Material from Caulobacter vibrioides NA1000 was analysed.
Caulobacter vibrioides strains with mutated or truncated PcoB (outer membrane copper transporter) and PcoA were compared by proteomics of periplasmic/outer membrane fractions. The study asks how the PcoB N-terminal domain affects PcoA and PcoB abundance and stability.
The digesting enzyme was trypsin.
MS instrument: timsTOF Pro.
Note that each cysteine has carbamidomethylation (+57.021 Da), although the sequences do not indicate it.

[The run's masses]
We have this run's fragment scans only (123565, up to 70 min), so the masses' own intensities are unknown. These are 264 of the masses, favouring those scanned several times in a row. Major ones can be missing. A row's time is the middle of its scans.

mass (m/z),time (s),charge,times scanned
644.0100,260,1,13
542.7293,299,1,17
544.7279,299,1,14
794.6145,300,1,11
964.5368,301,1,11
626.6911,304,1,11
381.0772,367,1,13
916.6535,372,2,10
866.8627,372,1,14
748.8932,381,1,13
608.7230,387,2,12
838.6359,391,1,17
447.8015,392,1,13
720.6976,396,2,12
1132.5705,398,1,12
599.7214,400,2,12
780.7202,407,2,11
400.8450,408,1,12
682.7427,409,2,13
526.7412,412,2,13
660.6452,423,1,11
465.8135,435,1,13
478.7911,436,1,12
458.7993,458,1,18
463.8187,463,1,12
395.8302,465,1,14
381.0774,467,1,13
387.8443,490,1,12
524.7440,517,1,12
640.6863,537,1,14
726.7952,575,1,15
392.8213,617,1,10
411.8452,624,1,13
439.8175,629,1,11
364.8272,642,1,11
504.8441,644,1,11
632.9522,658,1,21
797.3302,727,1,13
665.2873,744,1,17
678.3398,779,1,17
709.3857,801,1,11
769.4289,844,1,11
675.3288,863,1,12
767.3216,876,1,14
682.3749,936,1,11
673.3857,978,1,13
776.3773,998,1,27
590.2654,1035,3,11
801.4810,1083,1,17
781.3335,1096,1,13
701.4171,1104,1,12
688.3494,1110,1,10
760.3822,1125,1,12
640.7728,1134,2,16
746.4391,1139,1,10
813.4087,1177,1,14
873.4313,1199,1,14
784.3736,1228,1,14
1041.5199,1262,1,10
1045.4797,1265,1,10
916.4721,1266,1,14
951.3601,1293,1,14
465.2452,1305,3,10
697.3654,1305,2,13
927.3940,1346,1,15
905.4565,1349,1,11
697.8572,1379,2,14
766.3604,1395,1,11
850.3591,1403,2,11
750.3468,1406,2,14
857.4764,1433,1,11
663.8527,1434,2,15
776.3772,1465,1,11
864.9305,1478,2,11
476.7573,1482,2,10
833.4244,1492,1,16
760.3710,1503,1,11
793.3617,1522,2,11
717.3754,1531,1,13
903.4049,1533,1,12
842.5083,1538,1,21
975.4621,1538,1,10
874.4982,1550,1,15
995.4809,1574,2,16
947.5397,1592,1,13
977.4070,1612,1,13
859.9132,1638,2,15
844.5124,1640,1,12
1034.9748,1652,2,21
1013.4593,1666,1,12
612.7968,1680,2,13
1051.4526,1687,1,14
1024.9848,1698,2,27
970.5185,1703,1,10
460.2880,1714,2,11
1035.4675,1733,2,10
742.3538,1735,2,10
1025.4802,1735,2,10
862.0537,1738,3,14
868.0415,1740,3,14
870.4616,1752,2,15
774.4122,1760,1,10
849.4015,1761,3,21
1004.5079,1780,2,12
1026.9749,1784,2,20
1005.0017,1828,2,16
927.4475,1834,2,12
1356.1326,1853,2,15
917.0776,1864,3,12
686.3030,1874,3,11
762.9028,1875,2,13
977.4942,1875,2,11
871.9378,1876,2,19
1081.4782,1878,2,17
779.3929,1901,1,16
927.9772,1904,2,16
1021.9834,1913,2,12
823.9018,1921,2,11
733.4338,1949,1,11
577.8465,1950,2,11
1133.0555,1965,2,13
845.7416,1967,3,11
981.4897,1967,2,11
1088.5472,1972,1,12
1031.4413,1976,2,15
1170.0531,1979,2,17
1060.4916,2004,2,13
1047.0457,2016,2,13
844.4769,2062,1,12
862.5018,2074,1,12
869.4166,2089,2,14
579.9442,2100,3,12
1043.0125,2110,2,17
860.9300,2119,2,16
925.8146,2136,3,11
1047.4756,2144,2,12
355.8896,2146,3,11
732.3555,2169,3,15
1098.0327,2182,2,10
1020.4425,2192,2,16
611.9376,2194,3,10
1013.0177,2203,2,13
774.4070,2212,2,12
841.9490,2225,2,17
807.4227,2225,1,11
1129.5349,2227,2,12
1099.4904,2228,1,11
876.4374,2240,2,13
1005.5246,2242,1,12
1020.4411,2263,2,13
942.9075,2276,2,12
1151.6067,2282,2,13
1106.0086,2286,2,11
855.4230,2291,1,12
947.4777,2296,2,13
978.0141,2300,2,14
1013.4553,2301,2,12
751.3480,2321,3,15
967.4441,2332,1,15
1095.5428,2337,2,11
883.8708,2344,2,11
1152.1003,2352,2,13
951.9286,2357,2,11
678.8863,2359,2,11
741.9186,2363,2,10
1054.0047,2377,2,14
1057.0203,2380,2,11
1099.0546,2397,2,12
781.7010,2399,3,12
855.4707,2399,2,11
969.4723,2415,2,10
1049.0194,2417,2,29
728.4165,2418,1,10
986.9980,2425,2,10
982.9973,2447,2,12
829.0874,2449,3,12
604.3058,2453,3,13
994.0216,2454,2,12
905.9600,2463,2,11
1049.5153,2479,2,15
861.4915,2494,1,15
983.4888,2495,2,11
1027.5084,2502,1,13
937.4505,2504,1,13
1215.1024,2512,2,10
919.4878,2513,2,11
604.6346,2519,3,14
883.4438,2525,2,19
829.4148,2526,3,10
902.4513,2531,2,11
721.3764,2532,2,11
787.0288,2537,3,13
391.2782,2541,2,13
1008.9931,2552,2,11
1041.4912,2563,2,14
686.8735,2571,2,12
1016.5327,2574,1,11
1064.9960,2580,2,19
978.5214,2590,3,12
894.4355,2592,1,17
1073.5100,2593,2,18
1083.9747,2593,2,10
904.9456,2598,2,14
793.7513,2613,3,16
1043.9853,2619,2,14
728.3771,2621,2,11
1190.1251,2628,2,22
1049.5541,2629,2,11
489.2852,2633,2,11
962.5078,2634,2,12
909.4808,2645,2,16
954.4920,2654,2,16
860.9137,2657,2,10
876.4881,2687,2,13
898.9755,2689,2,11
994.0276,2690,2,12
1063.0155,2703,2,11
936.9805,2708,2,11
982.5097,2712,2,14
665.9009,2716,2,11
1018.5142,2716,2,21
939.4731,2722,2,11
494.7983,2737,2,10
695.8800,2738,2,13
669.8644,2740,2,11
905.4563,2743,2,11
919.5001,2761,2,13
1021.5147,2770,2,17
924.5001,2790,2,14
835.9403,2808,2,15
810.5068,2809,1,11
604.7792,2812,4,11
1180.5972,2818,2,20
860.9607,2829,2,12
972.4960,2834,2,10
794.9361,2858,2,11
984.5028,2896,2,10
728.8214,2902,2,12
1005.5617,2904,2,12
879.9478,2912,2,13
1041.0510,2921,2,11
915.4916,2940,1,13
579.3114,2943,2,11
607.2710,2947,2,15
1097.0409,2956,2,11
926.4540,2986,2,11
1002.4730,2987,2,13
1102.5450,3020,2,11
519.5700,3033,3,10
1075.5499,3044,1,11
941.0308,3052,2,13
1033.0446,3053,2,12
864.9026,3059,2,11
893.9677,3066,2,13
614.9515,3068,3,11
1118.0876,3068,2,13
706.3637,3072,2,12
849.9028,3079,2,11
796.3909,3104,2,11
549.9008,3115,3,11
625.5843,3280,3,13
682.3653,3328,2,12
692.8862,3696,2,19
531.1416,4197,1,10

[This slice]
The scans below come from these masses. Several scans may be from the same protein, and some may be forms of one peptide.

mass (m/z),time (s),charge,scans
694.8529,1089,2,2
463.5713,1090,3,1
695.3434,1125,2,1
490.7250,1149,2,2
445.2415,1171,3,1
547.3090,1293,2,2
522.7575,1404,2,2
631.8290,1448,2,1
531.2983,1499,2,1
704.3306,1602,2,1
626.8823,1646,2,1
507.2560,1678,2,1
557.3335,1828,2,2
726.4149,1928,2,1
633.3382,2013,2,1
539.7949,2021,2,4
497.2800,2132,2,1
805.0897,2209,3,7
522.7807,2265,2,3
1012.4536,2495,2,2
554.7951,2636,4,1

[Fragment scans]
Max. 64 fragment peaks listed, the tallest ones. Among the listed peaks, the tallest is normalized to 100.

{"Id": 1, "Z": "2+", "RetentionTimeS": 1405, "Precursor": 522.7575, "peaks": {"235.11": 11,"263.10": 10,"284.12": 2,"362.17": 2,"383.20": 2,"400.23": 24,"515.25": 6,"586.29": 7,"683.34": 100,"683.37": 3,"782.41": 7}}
Putative IDs:
* DFVPADPQR (99%)
Protein: Cysteine--tRNA ligase (cysS, B8GZS3)
Annotated peaks:
235.11: a2
263.10: b2
284.12: int(PAD)
362.17: b3
383.20: y3-NH3
400.23: y3
515.25: y4
586.29: y5
683.34: y6
782.41: y7

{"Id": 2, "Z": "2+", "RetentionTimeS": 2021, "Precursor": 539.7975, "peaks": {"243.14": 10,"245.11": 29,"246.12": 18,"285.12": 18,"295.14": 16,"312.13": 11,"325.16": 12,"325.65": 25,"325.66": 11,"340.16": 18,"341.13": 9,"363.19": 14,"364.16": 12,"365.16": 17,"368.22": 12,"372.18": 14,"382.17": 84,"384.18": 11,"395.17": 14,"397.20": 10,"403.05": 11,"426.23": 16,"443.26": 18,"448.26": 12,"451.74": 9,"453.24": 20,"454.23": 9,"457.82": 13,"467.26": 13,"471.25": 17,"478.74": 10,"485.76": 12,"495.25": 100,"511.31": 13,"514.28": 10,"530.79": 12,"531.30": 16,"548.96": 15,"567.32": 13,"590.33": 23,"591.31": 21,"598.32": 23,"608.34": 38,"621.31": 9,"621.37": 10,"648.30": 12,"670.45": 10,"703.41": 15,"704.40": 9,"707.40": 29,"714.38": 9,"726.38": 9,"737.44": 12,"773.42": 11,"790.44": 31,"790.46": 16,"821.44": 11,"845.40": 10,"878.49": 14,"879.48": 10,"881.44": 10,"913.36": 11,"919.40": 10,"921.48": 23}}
Putative IDs:
* SLGNVIIPHE (99%)
Protein: Cysteine--tRNA ligase (cysS, B8GZS3)
Annotated peaks:
285.12: y2
364.16: y3-H2O
372.18: b4
382.17: y3
453.24: b5-H2O
454.23: b5-NH3
471.25: b5
495.25: y4
530.79: prec-H2O²⁺
567.32: b6-NH3
590.33: y5-H2O
608.34: y5
707.40: y6
821.44: y7

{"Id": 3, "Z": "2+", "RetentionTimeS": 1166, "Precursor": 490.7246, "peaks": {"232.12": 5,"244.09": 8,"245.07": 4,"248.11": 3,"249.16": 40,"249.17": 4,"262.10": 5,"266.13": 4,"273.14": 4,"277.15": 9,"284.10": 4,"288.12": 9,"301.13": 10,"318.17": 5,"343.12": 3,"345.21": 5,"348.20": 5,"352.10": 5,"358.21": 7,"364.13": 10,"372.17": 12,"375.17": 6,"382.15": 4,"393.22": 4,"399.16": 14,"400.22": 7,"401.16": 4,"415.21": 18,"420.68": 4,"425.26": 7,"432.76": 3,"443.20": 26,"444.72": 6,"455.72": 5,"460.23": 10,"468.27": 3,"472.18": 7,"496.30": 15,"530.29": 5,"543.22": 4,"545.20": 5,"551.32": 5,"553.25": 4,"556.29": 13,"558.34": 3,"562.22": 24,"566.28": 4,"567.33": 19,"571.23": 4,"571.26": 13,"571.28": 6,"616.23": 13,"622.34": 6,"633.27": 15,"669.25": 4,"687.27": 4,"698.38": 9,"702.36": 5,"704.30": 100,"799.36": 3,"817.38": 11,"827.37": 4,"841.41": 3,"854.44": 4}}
Putative IDs:
* YLAAYHQD (99%)
Protein: Cysteine--tRNA ligase (cysS, B8GZS3)
Annotated peaks:
244.09: y2-H2O
245.07: y2-NH3
249.16: a2
262.10: y2
277.15: b2
348.20: b3
372.17: int(AYH)
399.16: y3
415.21: b7-H2O²⁺
443.20: int(AAYH)
545.20: y4-NH3
562.22: y4
616.23: y5-NH3
633.27: y5
687.27: y6-NH3
704.30: y6
799.36: y7-H2O
817.38: y7

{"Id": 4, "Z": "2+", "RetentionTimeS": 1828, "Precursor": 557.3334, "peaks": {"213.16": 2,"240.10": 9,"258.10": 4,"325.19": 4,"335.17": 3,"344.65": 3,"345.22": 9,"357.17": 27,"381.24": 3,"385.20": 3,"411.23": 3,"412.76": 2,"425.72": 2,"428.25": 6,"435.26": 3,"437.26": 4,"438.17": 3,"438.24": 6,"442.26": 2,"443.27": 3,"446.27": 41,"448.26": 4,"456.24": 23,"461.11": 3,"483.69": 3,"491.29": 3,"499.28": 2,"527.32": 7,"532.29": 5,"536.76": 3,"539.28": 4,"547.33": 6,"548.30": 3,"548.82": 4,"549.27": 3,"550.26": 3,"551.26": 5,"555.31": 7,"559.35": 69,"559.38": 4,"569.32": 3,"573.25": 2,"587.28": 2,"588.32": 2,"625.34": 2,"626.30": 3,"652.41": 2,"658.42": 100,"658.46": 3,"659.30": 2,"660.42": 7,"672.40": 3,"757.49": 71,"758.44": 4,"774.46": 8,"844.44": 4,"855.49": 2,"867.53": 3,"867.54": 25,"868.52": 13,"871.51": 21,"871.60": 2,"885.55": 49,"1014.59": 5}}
Putative IDs:
* VEQVVITGIR (99%)
Protein: N-acetyl-glucosamine/N-acetyl-chitin oligosaccharide outer membrane transporter nagA (nagA, A0A0H3C6W8)
Annotated peaks:
345.22: y3
357.17: b3
428.25: a4
438.24: b4-H2O
443.27: y8²⁺
446.27: y4
456.24: b4
499.28: y9-NH3²⁺
527.32: a5
548.82: prec-NH3²⁺
555.31: b5
559.35: y5
658.42: y6
757.49: y7
867.54: y8-H2O
868.52: y8-NH3
885.55: y8
1014.59: y9

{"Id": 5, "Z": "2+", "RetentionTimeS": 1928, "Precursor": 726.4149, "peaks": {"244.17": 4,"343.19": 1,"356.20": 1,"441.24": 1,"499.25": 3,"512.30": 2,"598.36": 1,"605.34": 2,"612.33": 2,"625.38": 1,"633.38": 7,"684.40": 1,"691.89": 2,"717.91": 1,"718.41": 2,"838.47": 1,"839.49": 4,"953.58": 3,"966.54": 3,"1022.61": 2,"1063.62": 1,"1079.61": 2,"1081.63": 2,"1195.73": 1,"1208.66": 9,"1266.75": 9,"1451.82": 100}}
Putative IDs:
* ADALGALRPTLEPK (99%)
Protein: Cysteine--tRNA ligase (cysS, B8GZS3)
Annotated peaks:
244.17: y2
499.25: b6
612.33: b7
633.38: y12²⁺
684.40: y6
717.91: prec-NH3²⁺
953.58: y8
966.54: b10
1063.62: y10-H2O
1079.61: b11
1081.63: y10
1208.66: b12
1451.82: prec

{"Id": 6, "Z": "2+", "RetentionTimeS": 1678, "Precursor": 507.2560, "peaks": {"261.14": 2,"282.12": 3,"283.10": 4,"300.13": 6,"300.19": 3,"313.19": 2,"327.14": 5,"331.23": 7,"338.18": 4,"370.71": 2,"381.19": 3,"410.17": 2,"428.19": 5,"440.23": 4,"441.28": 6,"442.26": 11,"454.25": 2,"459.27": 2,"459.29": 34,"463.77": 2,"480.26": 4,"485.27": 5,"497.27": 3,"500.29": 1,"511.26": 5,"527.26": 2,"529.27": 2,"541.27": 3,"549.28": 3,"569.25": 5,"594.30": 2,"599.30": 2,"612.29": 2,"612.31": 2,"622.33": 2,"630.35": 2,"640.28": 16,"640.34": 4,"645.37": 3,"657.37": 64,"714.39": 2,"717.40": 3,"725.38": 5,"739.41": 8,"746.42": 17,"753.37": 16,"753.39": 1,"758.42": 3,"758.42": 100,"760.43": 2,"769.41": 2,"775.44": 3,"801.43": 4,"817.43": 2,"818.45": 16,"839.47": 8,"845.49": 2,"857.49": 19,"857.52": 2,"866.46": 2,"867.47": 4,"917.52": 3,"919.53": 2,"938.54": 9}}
Putative IDs:
* THVACALLE (75%)
* something else (25%)
Protein: ATP-dependent dethiobiotin synthetase BioD (bioD, B8GVE1), if the peptide is right
Annotated peaks:
261.14: y2
338.18: b3
569.25: b5
612.29: a6
640.28: b6
725.38: a7
753.37: b7

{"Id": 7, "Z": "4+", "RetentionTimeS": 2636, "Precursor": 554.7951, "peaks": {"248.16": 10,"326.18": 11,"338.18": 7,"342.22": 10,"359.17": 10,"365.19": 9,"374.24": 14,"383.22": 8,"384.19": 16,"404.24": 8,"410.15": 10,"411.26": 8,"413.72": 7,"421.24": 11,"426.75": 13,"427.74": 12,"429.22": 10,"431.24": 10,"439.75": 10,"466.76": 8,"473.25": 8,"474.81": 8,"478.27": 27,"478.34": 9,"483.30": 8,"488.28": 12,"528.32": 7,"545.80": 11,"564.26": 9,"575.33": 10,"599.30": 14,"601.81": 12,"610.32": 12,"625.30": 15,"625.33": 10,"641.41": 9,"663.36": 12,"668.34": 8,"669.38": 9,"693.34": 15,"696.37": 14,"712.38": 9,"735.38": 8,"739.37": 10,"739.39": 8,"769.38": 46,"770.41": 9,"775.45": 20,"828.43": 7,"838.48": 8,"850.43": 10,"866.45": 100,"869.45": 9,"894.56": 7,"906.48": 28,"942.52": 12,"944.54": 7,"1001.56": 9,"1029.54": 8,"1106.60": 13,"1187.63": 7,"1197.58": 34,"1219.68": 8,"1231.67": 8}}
Putative IDs:
* MLNIHPSLLPAYPGLDTHAR (90%)
Protein: Phosphoribosylglycinamide formyltransferase (purN, A0A0H3C8S7)
Annotated peaks:
365.19: int(NIH)
411.26: int(PSLL)
478.27: int(LNIH)
599.30: y11²⁺
712.38: y6
739.39: prec³⁺
769.38: y7
866.45: y8
906.48: b8
1001.56: b9-H2O
1197.58: y11

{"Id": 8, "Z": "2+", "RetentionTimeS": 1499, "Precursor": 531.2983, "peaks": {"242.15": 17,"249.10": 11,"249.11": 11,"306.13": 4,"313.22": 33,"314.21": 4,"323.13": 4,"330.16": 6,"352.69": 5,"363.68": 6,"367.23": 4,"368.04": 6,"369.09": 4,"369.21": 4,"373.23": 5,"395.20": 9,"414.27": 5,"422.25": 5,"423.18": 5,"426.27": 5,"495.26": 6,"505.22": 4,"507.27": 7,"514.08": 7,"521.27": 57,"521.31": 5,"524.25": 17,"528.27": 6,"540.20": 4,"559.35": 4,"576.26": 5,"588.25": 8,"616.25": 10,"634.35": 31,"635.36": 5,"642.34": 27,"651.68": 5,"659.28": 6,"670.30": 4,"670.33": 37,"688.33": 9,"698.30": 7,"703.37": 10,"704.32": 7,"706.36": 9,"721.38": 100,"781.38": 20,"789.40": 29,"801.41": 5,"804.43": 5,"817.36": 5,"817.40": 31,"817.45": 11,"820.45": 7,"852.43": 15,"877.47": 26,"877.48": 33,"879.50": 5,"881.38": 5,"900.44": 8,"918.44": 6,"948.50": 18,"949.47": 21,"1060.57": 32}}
Putative IDs:
* LAGVSISTASR (99%)
Protein: CelR-family transcriptional regulator (CCNA_02367, A0A0H3CA99)
Annotated peaks:
242.15: b3
521.27: y5
634.35: y6
703.37: y7-H2O
721.38: y7
820.45: y8
877.48: y9
948.50: y10

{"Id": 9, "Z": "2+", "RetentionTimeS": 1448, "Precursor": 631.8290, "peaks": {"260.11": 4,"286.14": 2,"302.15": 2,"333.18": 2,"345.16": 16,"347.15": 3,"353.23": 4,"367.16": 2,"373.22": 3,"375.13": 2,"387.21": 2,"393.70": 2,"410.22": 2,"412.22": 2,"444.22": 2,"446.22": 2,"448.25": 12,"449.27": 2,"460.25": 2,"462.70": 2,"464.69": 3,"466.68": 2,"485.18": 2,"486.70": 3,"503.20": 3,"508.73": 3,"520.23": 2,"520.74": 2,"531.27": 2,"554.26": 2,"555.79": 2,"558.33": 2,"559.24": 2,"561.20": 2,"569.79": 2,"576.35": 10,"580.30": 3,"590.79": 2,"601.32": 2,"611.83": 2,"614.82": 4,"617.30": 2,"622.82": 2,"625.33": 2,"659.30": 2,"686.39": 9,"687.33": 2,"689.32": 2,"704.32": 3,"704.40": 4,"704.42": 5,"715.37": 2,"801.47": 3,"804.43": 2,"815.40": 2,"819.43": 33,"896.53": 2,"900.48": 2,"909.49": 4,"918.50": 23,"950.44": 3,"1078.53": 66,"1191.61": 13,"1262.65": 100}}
Putative IDs:
* ALCVDQKPFGK (99%)
Protein: Phosphoribosylglycinamide formyltransferase (purN, A0A0H3C8S7)
Annotated peaks:
302.15: int(PFG)
345.16: b3
373.22: int(KPF)
375.13: int(CVD)
410.22: y7²⁺
444.22: b4
448.25: y4
576.35: y5
622.82: prec-H2O²⁺
704.40: y6
815.40: b7
819.43: y7
900.48: y8-H2O
918.50: y8
1078.53: y9
1191.61: y10
1262.65: prec

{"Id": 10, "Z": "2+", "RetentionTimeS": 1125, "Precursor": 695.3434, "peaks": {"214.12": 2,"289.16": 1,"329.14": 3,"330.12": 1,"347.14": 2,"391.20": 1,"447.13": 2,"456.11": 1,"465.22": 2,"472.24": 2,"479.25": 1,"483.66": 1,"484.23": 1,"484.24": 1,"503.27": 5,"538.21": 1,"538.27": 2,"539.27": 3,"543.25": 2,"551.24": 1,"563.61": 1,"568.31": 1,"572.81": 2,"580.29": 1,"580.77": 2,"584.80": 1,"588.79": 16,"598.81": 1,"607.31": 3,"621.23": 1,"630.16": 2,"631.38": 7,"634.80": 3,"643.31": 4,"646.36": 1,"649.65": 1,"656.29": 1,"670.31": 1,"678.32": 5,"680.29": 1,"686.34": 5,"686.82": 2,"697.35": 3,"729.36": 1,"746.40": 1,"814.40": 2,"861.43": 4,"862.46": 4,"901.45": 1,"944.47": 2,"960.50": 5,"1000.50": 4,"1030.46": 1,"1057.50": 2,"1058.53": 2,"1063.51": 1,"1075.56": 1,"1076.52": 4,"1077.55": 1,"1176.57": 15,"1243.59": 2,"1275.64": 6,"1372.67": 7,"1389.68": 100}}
Putative IDs:
* NVTDVDDKINQ[Deamidated]K (90%)
* NVTDVDDKIN[Deamidated]QK (5%)
Positional isomers that this scan does not fully resolve.
Protein: Cysteine--tRNA ligase (cysS, B8GZS3)
Annotated peaks (best match):
214.12: b2
472.24: y8-NH3²⁺
503.27: y4
538.27: y9²⁺
588.79: y10²⁺
631.38: y5
686.34: prec-H2O²⁺
746.40: y6
861.43: y7
960.50: y8
1000.50: b9
1057.50: y9-H2O
1176.57: y10
1243.59: b11
1275.64: y11
1389.68: prec

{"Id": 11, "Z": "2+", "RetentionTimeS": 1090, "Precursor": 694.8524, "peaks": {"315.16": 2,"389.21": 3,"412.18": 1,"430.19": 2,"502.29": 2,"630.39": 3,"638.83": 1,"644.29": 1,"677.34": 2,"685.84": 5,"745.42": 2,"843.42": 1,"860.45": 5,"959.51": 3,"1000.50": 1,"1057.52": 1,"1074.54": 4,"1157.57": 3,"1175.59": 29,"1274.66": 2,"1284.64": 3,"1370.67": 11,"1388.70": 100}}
Relative to scan 10, the neutral mass is about 0.98 Da lighter. Recurring here: that scan's b9. Shifted by that mass: that scan's y4 to 502.29, y5 to 630.39, y6 to 745.42, y7 to 860.45, y8 to 959.51.
Putative IDs:
* NVTDVDDKINQK (99%)
Protein: Cysteine--tRNA ligase (cysS, B8GZS3)
Annotated peaks:
315.16: b3
389.21: y3
412.18: b4-H2O
430.19: b4
502.29: y4
630.39: y5
644.29: b6
685.84: prec-H2O²⁺
745.42: y6
843.42: y7-NH3
860.45: y7
959.51: y8
1000.50: b9
1057.52: y9-NH3
1074.54: y9
1157.57: y10-H2O
1175.59: y10
1274.66: y11
1388.70: prec

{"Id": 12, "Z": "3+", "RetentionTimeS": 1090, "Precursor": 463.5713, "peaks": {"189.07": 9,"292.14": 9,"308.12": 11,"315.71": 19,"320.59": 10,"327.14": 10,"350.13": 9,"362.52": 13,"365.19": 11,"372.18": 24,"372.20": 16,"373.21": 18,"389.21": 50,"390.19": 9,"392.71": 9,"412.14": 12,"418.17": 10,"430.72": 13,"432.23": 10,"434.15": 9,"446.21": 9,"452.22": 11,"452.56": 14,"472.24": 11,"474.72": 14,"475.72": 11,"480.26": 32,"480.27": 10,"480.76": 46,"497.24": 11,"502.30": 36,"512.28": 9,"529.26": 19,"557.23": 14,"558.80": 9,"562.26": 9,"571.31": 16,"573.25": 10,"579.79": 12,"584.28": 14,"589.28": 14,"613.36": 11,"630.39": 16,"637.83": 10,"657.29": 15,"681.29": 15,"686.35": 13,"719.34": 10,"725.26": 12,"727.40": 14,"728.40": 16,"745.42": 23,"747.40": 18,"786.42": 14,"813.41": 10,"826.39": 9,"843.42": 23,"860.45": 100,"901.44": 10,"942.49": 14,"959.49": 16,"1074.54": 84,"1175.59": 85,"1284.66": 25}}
Same neutral mass as scan 11, in a different charge state and at about the same time. Shared peaks include that scan's y3, y4, y5, y6, y7, y9 and y10.
Putative IDs:
* NVTDVDDKINQK (99%)
Protein: Cysteine--tRNA ligase (cysS, B8GZS3)
Annotated peaks:
372.18: y3-NH3
373.21: y6²⁺
389.21: y3
430.72: y7²⁺
472.24: int(DDKI)
480.26: y8²⁺
502.30: y4
529.26: b5
579.79: y10-NH3²⁺
613.36: y5-NH3
630.39: y5
637.83: y11²⁺
727.40: y6-H2O
728.40: y6-NH3
745.42: y6
843.42: y7-NH3
860.45: y7
942.49: y8-NH3
959.49: y8
1074.54: y9
1175.59: y10

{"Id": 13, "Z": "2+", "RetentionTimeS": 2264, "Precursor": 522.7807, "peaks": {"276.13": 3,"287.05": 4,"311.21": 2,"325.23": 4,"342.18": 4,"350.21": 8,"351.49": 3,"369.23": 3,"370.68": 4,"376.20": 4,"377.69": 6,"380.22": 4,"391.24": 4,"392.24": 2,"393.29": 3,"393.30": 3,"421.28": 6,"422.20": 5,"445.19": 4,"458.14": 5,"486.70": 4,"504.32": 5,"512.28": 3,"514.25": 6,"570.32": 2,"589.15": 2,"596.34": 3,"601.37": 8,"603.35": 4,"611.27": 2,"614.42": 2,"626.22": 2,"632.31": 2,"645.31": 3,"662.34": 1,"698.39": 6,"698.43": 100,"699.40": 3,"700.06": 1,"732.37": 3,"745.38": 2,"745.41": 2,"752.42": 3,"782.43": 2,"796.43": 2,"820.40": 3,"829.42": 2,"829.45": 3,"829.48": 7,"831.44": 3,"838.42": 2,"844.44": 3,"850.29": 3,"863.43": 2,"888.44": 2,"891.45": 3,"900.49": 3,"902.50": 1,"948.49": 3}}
Putative IDs:
* GSAMPPLLMK (99%)
Protein: glutathione transferase (CCNA_02936, A0A0H3CAC6)
Annotated peaks:
391.24: y3
421.28: int(PPLL)
504.32: y4
601.37: y5
698.43: y6
829.48: y7
900.49: y8

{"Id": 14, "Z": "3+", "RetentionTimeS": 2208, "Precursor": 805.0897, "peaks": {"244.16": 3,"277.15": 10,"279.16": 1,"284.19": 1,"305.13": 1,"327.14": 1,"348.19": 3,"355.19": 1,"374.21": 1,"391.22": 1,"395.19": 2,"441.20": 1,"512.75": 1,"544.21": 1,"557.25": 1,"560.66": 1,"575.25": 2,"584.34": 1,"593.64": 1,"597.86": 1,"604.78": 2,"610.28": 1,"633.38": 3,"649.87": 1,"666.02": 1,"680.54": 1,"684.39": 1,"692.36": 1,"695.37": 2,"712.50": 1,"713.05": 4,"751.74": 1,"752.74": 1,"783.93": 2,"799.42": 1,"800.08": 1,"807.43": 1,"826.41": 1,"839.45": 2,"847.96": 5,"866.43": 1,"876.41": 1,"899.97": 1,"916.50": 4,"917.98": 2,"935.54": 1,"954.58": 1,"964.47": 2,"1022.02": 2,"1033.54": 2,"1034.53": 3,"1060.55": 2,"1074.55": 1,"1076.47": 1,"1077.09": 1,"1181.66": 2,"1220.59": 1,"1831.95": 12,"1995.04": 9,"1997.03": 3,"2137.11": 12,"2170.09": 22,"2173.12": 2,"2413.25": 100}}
Relative to scan 5, this peptide measures about 961.43 Da heavier. Shared peaks include that scan's y2, y6 and y12²⁺. Shifted by that mass: scan 5's b12 to 2170.09 (b20 here).
Putative IDs:
* YLAAYHQDADALGALRPTLEPK (99%)
Protein: Cysteine--tRNA ligase (cysS, B8GZS3)
Annotated peaks:
244.16: y2
277.15: b2
348.19: b3
355.19: y3-H2O
544.21: int(YHQD)
597.86: y11²⁺
610.28: b11²⁺
633.38: y12²⁺
684.39: y6
783.93: y15²⁺
799.42: prec-NH3³⁺
839.45: y16-NH3²⁺
847.96: y16²⁺
916.50: y17²⁺
964.47: b18²⁺
1033.54: y19²⁺
1060.55: y20-NH3²⁺
1831.95: y17
1995.04: y18
2137.11: y20
2170.09: b20
2413.25: prec

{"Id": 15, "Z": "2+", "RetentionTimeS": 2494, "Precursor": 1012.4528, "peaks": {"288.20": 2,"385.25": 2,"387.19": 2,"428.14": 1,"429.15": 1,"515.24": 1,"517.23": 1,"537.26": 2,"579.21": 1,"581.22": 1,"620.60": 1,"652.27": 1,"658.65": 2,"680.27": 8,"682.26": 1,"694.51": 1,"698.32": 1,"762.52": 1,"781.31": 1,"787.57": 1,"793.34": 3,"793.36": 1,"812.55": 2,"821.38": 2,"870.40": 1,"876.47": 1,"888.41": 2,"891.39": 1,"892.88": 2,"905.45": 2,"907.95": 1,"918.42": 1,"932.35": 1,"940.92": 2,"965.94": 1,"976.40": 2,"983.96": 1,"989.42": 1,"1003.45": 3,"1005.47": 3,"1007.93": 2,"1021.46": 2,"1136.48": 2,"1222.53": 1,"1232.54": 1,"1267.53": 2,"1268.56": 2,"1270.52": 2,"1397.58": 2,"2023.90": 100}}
Putative IDs:
* LEGDTLQMDDLITDCRE (90%)
Protein: ATP-dependent dethiobiotin synthetase BioD (bioD, B8GVE1)
Annotated peaks:
579.21: y4
680.27: y5
793.36: y6
870.40: b8-H2O
888.41: b8
891.39: y15²⁺
1003.45: b9
1021.46: y8
1136.48: y9
1267.53: y10
2023.90: prec

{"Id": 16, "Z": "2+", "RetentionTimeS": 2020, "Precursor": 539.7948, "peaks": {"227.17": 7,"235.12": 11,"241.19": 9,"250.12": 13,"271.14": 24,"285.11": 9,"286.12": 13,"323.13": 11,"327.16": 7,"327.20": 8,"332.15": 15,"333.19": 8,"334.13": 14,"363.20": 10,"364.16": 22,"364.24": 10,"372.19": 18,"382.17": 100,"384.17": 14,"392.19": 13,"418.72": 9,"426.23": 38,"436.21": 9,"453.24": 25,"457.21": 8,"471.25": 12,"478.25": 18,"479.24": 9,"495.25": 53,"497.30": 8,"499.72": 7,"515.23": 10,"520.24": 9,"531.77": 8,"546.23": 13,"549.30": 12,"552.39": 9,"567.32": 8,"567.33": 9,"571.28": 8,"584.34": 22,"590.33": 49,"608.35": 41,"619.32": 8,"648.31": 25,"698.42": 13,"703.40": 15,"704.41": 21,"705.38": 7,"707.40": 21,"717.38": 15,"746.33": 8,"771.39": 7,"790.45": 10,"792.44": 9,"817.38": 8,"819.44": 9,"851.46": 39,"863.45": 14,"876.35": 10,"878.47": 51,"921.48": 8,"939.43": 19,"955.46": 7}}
Same precursor as scan 2 and at about the same time. The peaks in common include scan 2's b4, b5, y2, y3, y4, y5 and y6.
Putative IDs:
* SLGNVIIPHE (99%)
Protein: Cysteine--tRNA ligase (cysS, B8GZS3)
Annotated peaks:
227.17: int(II)
271.14: int(GNV)
285.11: y2
327.20: int(NVI)
364.16: y3-H2O
372.19: b4
382.17: y3
453.24: b5-H2O
471.25: b5
495.25: y4
567.32: b6-NH3
584.34: b6
590.33: y5-H2O
608.35: y5
707.40: y6
878.47: y8

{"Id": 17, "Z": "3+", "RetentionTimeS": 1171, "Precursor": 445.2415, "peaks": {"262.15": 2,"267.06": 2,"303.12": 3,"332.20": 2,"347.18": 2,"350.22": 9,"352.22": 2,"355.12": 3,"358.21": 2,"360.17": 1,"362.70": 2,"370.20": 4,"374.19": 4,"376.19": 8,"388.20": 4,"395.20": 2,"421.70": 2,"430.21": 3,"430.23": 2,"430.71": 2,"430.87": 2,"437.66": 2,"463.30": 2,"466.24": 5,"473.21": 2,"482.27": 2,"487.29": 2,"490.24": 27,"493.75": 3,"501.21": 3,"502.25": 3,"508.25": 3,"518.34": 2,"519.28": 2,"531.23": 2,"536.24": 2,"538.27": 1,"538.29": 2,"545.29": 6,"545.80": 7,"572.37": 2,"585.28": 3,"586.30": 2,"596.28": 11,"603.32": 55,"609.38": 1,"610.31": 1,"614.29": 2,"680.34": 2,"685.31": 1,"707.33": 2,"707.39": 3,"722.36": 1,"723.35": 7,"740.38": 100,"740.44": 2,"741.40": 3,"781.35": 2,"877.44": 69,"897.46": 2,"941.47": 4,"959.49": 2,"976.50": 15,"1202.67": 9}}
Putative IDs:
* MIIVHHLNNSR (99%)
Protein: glutathione transferase (CCNA_02936, A0A0H3CAC6)
Annotated peaks:
262.15: y2
350.22: int(IVH)
358.21: b3
374.19: int(VHH)
376.19: y3
388.20: int(HHL)
430.21: y7-H2O²⁺
430.71: y7-NH3²⁺
473.21: y4-NH3
490.24: y4
502.25: int(HHLN)
545.29: y9²⁺
545.80: y9²⁺+i
586.30: y5-NH3
603.32: y5
722.36: y6-H2O
723.35: y6-NH3
740.38: y6
877.44: y7
959.49: y8-NH3
976.50: y8
1202.67: y10

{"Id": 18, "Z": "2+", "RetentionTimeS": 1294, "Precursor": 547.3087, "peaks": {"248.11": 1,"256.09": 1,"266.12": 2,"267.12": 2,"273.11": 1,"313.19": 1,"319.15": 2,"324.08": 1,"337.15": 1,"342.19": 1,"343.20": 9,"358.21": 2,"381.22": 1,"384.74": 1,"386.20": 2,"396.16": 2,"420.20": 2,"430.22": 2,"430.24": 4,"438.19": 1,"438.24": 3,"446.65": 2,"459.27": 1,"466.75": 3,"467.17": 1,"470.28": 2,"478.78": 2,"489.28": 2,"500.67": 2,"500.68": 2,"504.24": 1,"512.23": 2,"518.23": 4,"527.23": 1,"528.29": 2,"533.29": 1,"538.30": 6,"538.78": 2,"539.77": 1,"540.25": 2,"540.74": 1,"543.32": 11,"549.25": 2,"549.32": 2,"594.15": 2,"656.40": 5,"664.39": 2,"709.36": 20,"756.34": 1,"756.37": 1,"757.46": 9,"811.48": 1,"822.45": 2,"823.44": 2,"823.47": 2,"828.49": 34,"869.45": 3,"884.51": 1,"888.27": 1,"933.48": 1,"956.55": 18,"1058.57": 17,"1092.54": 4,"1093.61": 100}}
Putative IDs:
* HQATILSAPR (99%)
Protein: ATP-dependent dethiobiotin synthetase BioD (bioD, B8GVE1)
Annotated peaks:
319.15: b3-H2O
343.20: y3
420.20: b4-H2O
430.24: y4
478.78: y9²⁺
533.29: b5-H2O
538.30: prec-H2O²⁺
543.32: y5
656.40: y6
664.39: b6
757.46: y7
811.48: y8-NH3
822.45: b8
828.49: y8
956.55: y9
1093.61: prec

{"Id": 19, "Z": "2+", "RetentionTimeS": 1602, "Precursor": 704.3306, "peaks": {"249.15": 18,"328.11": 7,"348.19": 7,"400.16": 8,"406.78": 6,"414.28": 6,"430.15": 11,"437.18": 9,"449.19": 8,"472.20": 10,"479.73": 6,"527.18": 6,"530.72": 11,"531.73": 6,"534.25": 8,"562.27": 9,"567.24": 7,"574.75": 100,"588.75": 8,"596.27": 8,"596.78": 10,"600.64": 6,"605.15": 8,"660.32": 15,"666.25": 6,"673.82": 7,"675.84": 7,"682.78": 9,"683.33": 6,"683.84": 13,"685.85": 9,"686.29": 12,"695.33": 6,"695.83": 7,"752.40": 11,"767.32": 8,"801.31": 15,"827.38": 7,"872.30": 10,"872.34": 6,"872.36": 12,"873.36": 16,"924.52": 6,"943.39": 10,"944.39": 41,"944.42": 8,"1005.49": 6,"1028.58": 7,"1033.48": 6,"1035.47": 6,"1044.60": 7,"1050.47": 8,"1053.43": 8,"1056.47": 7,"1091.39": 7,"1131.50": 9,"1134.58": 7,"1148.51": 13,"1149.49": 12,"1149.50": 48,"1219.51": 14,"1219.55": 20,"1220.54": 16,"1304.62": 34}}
Putative IDs:
* YLAAYHQDADALG (55%)
* something else (45%)
Protein: Cysteine--tRNA ligase (cysS, B8GZS3), if the peptide is right
Annotated peaks:
348.19: b3
574.75: b10²⁺
695.33: prec-H2O²⁺
695.83: prec-NH3²⁺
944.42: b8-H2O
1005.49: a9
1033.48: b9
1131.50: y11
1148.51: b10
1219.55: b11

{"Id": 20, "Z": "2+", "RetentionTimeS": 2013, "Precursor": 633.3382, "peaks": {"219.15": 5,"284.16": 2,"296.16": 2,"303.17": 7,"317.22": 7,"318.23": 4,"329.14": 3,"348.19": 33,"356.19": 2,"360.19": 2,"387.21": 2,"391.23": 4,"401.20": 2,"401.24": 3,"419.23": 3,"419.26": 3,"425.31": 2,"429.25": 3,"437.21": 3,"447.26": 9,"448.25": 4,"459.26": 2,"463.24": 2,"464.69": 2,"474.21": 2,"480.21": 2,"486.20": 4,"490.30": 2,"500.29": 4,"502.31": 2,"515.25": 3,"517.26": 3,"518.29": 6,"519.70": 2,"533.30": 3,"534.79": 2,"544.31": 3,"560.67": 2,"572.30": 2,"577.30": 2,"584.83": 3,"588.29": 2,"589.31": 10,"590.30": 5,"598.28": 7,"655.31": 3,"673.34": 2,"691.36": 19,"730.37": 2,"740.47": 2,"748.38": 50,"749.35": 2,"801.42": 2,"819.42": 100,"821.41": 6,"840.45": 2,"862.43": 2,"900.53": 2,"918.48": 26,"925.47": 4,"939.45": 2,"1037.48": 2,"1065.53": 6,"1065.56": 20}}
Putative IDs:
* SLFVAGTGTDLGK (99%)
Protein: ATP-dependent dethiobiotin synthetase BioD (bioD, B8GVE1)
Annotated peaks:
317.22: y3
348.19: b3
401.20: y9-H2O²⁺
429.25: b4-H2O
447.26: b4
490.30: a5
500.29: b5-H2O
518.29: b5
533.30: y5
572.30: y6-H2O
590.30: y6
673.34: y7-H2O
691.36: y7
730.37: y8-H2O
748.38: y8
801.42: y9-H2O
819.42: y9
918.48: y10
1065.56: y11

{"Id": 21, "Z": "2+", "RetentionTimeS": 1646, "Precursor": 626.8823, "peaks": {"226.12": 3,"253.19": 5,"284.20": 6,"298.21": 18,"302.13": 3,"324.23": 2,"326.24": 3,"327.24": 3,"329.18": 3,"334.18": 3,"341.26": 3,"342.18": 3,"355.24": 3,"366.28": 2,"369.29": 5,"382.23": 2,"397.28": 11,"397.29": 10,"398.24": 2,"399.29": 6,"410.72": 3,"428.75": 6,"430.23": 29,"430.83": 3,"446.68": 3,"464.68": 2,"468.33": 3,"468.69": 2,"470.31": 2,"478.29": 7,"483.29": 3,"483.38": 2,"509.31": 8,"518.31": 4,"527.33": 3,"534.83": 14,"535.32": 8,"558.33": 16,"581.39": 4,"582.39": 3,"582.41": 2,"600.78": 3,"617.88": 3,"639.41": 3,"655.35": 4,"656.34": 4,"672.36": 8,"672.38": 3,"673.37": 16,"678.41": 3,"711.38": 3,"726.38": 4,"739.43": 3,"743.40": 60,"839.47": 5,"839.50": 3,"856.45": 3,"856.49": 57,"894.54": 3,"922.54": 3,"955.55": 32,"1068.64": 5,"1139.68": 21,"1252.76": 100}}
Putative IDs:
* IALVLANKPDAK (99%)
Protein: Phosphoribosylglycinamide formyltransferase (purN, A0A0H3C8S7)
Annotated peaks:
284.20: int(ALV)
298.21: b3
326.24: int(LVL)
369.29: a4
397.28: b4
398.24: int(VLAN)
428.75: y8²⁺
430.23: y4
478.29: y9²⁺
509.31: b10-H2O²⁺
518.31: b10²⁺
534.83: y10²⁺
558.33: y5
581.39: b6
617.88: prec-H2O²⁺
655.35: y6-NH3
672.36: y6
678.41: b7-NH3
726.38: y7-NH3
743.40: y7
839.47: y8-NH3
856.49: y8
955.55: y9
1068.64: y10
1139.68: y11
1252.76: prec

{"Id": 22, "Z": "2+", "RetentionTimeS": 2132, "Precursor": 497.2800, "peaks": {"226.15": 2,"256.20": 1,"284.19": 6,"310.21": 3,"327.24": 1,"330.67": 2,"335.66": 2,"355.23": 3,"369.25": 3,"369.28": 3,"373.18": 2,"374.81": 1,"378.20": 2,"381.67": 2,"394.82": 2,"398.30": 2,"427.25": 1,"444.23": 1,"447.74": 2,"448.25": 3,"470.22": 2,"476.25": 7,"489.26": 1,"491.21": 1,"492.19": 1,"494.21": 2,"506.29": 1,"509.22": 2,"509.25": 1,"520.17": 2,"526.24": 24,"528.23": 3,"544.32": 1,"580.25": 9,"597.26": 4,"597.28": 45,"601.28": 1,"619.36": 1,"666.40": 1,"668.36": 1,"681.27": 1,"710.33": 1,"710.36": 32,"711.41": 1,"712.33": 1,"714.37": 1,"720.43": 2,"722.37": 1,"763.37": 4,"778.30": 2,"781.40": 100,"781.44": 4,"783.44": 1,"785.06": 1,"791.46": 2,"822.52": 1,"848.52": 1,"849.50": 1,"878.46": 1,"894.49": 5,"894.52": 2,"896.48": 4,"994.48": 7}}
Putative IDs:
* VIALAGYMR (99%)
Protein: Phosphoribosylglycinamide formyltransferase (purN, A0A0H3C8S7)
Annotated peaks:
256.20: a3
284.19: b3
447.74: y8²⁺
509.22: y4-NH3
526.24: y4
580.25: y5-NH3
597.28: y5
710.36: y6
781.40: y7
894.49: y8

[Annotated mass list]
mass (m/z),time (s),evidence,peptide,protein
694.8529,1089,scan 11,NVTDVDDKINQK,cysS
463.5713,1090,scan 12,NVTDVDDKINQK,cysS
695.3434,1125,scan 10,NVTDVDDKINQ[Deamidated]K (site uncertain),cysS
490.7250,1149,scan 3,YLAAYHQD,cysS
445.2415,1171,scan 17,MIIVHHLNNSR,glutathione transferase (A0A0H3CAC6)
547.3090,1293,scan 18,HQATILSAPR,bioD
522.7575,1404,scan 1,DFVPADPQR,cysS
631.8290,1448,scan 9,ALCVDQKPFGK,purN
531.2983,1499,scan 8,LAGVSISTASR,CelR-family transcriptional regulator (A0A0H3CA99)
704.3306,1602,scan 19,YLAAYHQDADALG (uncertain),"cysS, if the peptide is right"
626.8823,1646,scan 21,IALVLANKPDAK,purN
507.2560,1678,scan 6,THVACALLE (uncertain),"bioD, if the peptide is right"
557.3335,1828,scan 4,VEQVVITGIR,nagA
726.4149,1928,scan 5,ADALGALRPTLEPK,cysS
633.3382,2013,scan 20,SLFVAGTGTDLGK,bioD
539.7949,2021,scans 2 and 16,SLGNVIIPHE,cysS
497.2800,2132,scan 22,VIALAGYMR,purN
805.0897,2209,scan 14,YLAAYHQDADALGALRPTLEPK,cysS
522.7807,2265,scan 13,GSAMPPLLMK,glutathione transferase (A0A0H3CAC6)
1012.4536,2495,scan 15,LEGDTLQMDDLITDCRE,bioD
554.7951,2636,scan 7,MLNIHPSLLPAYPGLDTHAR,purN

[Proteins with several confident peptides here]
- Scans 1, 2, 3, 5, 10, 11, 12, 14 and 16: 6 peptides of Cysteine--tRNA ligase (cysS, B8GZS3). These scans cover residues 15-23, 69-80, 95-116 and 273-282 of its 463 residues. Scan 19 may belong here too.
- Scans 7, 9, 21 and 22: 4 peptides of Phosphoribosylglycinamide formyltransferase (purN, A0A0H3C8S7). These scans cover residues 34-45, 57-67, 87-95 and 109-128 of its 193 residues.
- Scans 13 and 17: 2 peptides of glutathione transferase (CCNA_02936, A0A0H3CAC6). These scans cover residues 1-11 and 103-112 of its 220 residues.
- Scans 15, 18 and 20: 3 peptides of ATP-dependent dethiobiotin synthetase BioD (bioD, B8GVE1). These scans cover residues 3-15, 86-102 and 195-204 of its 219 residues. Scan 6 may belong here too.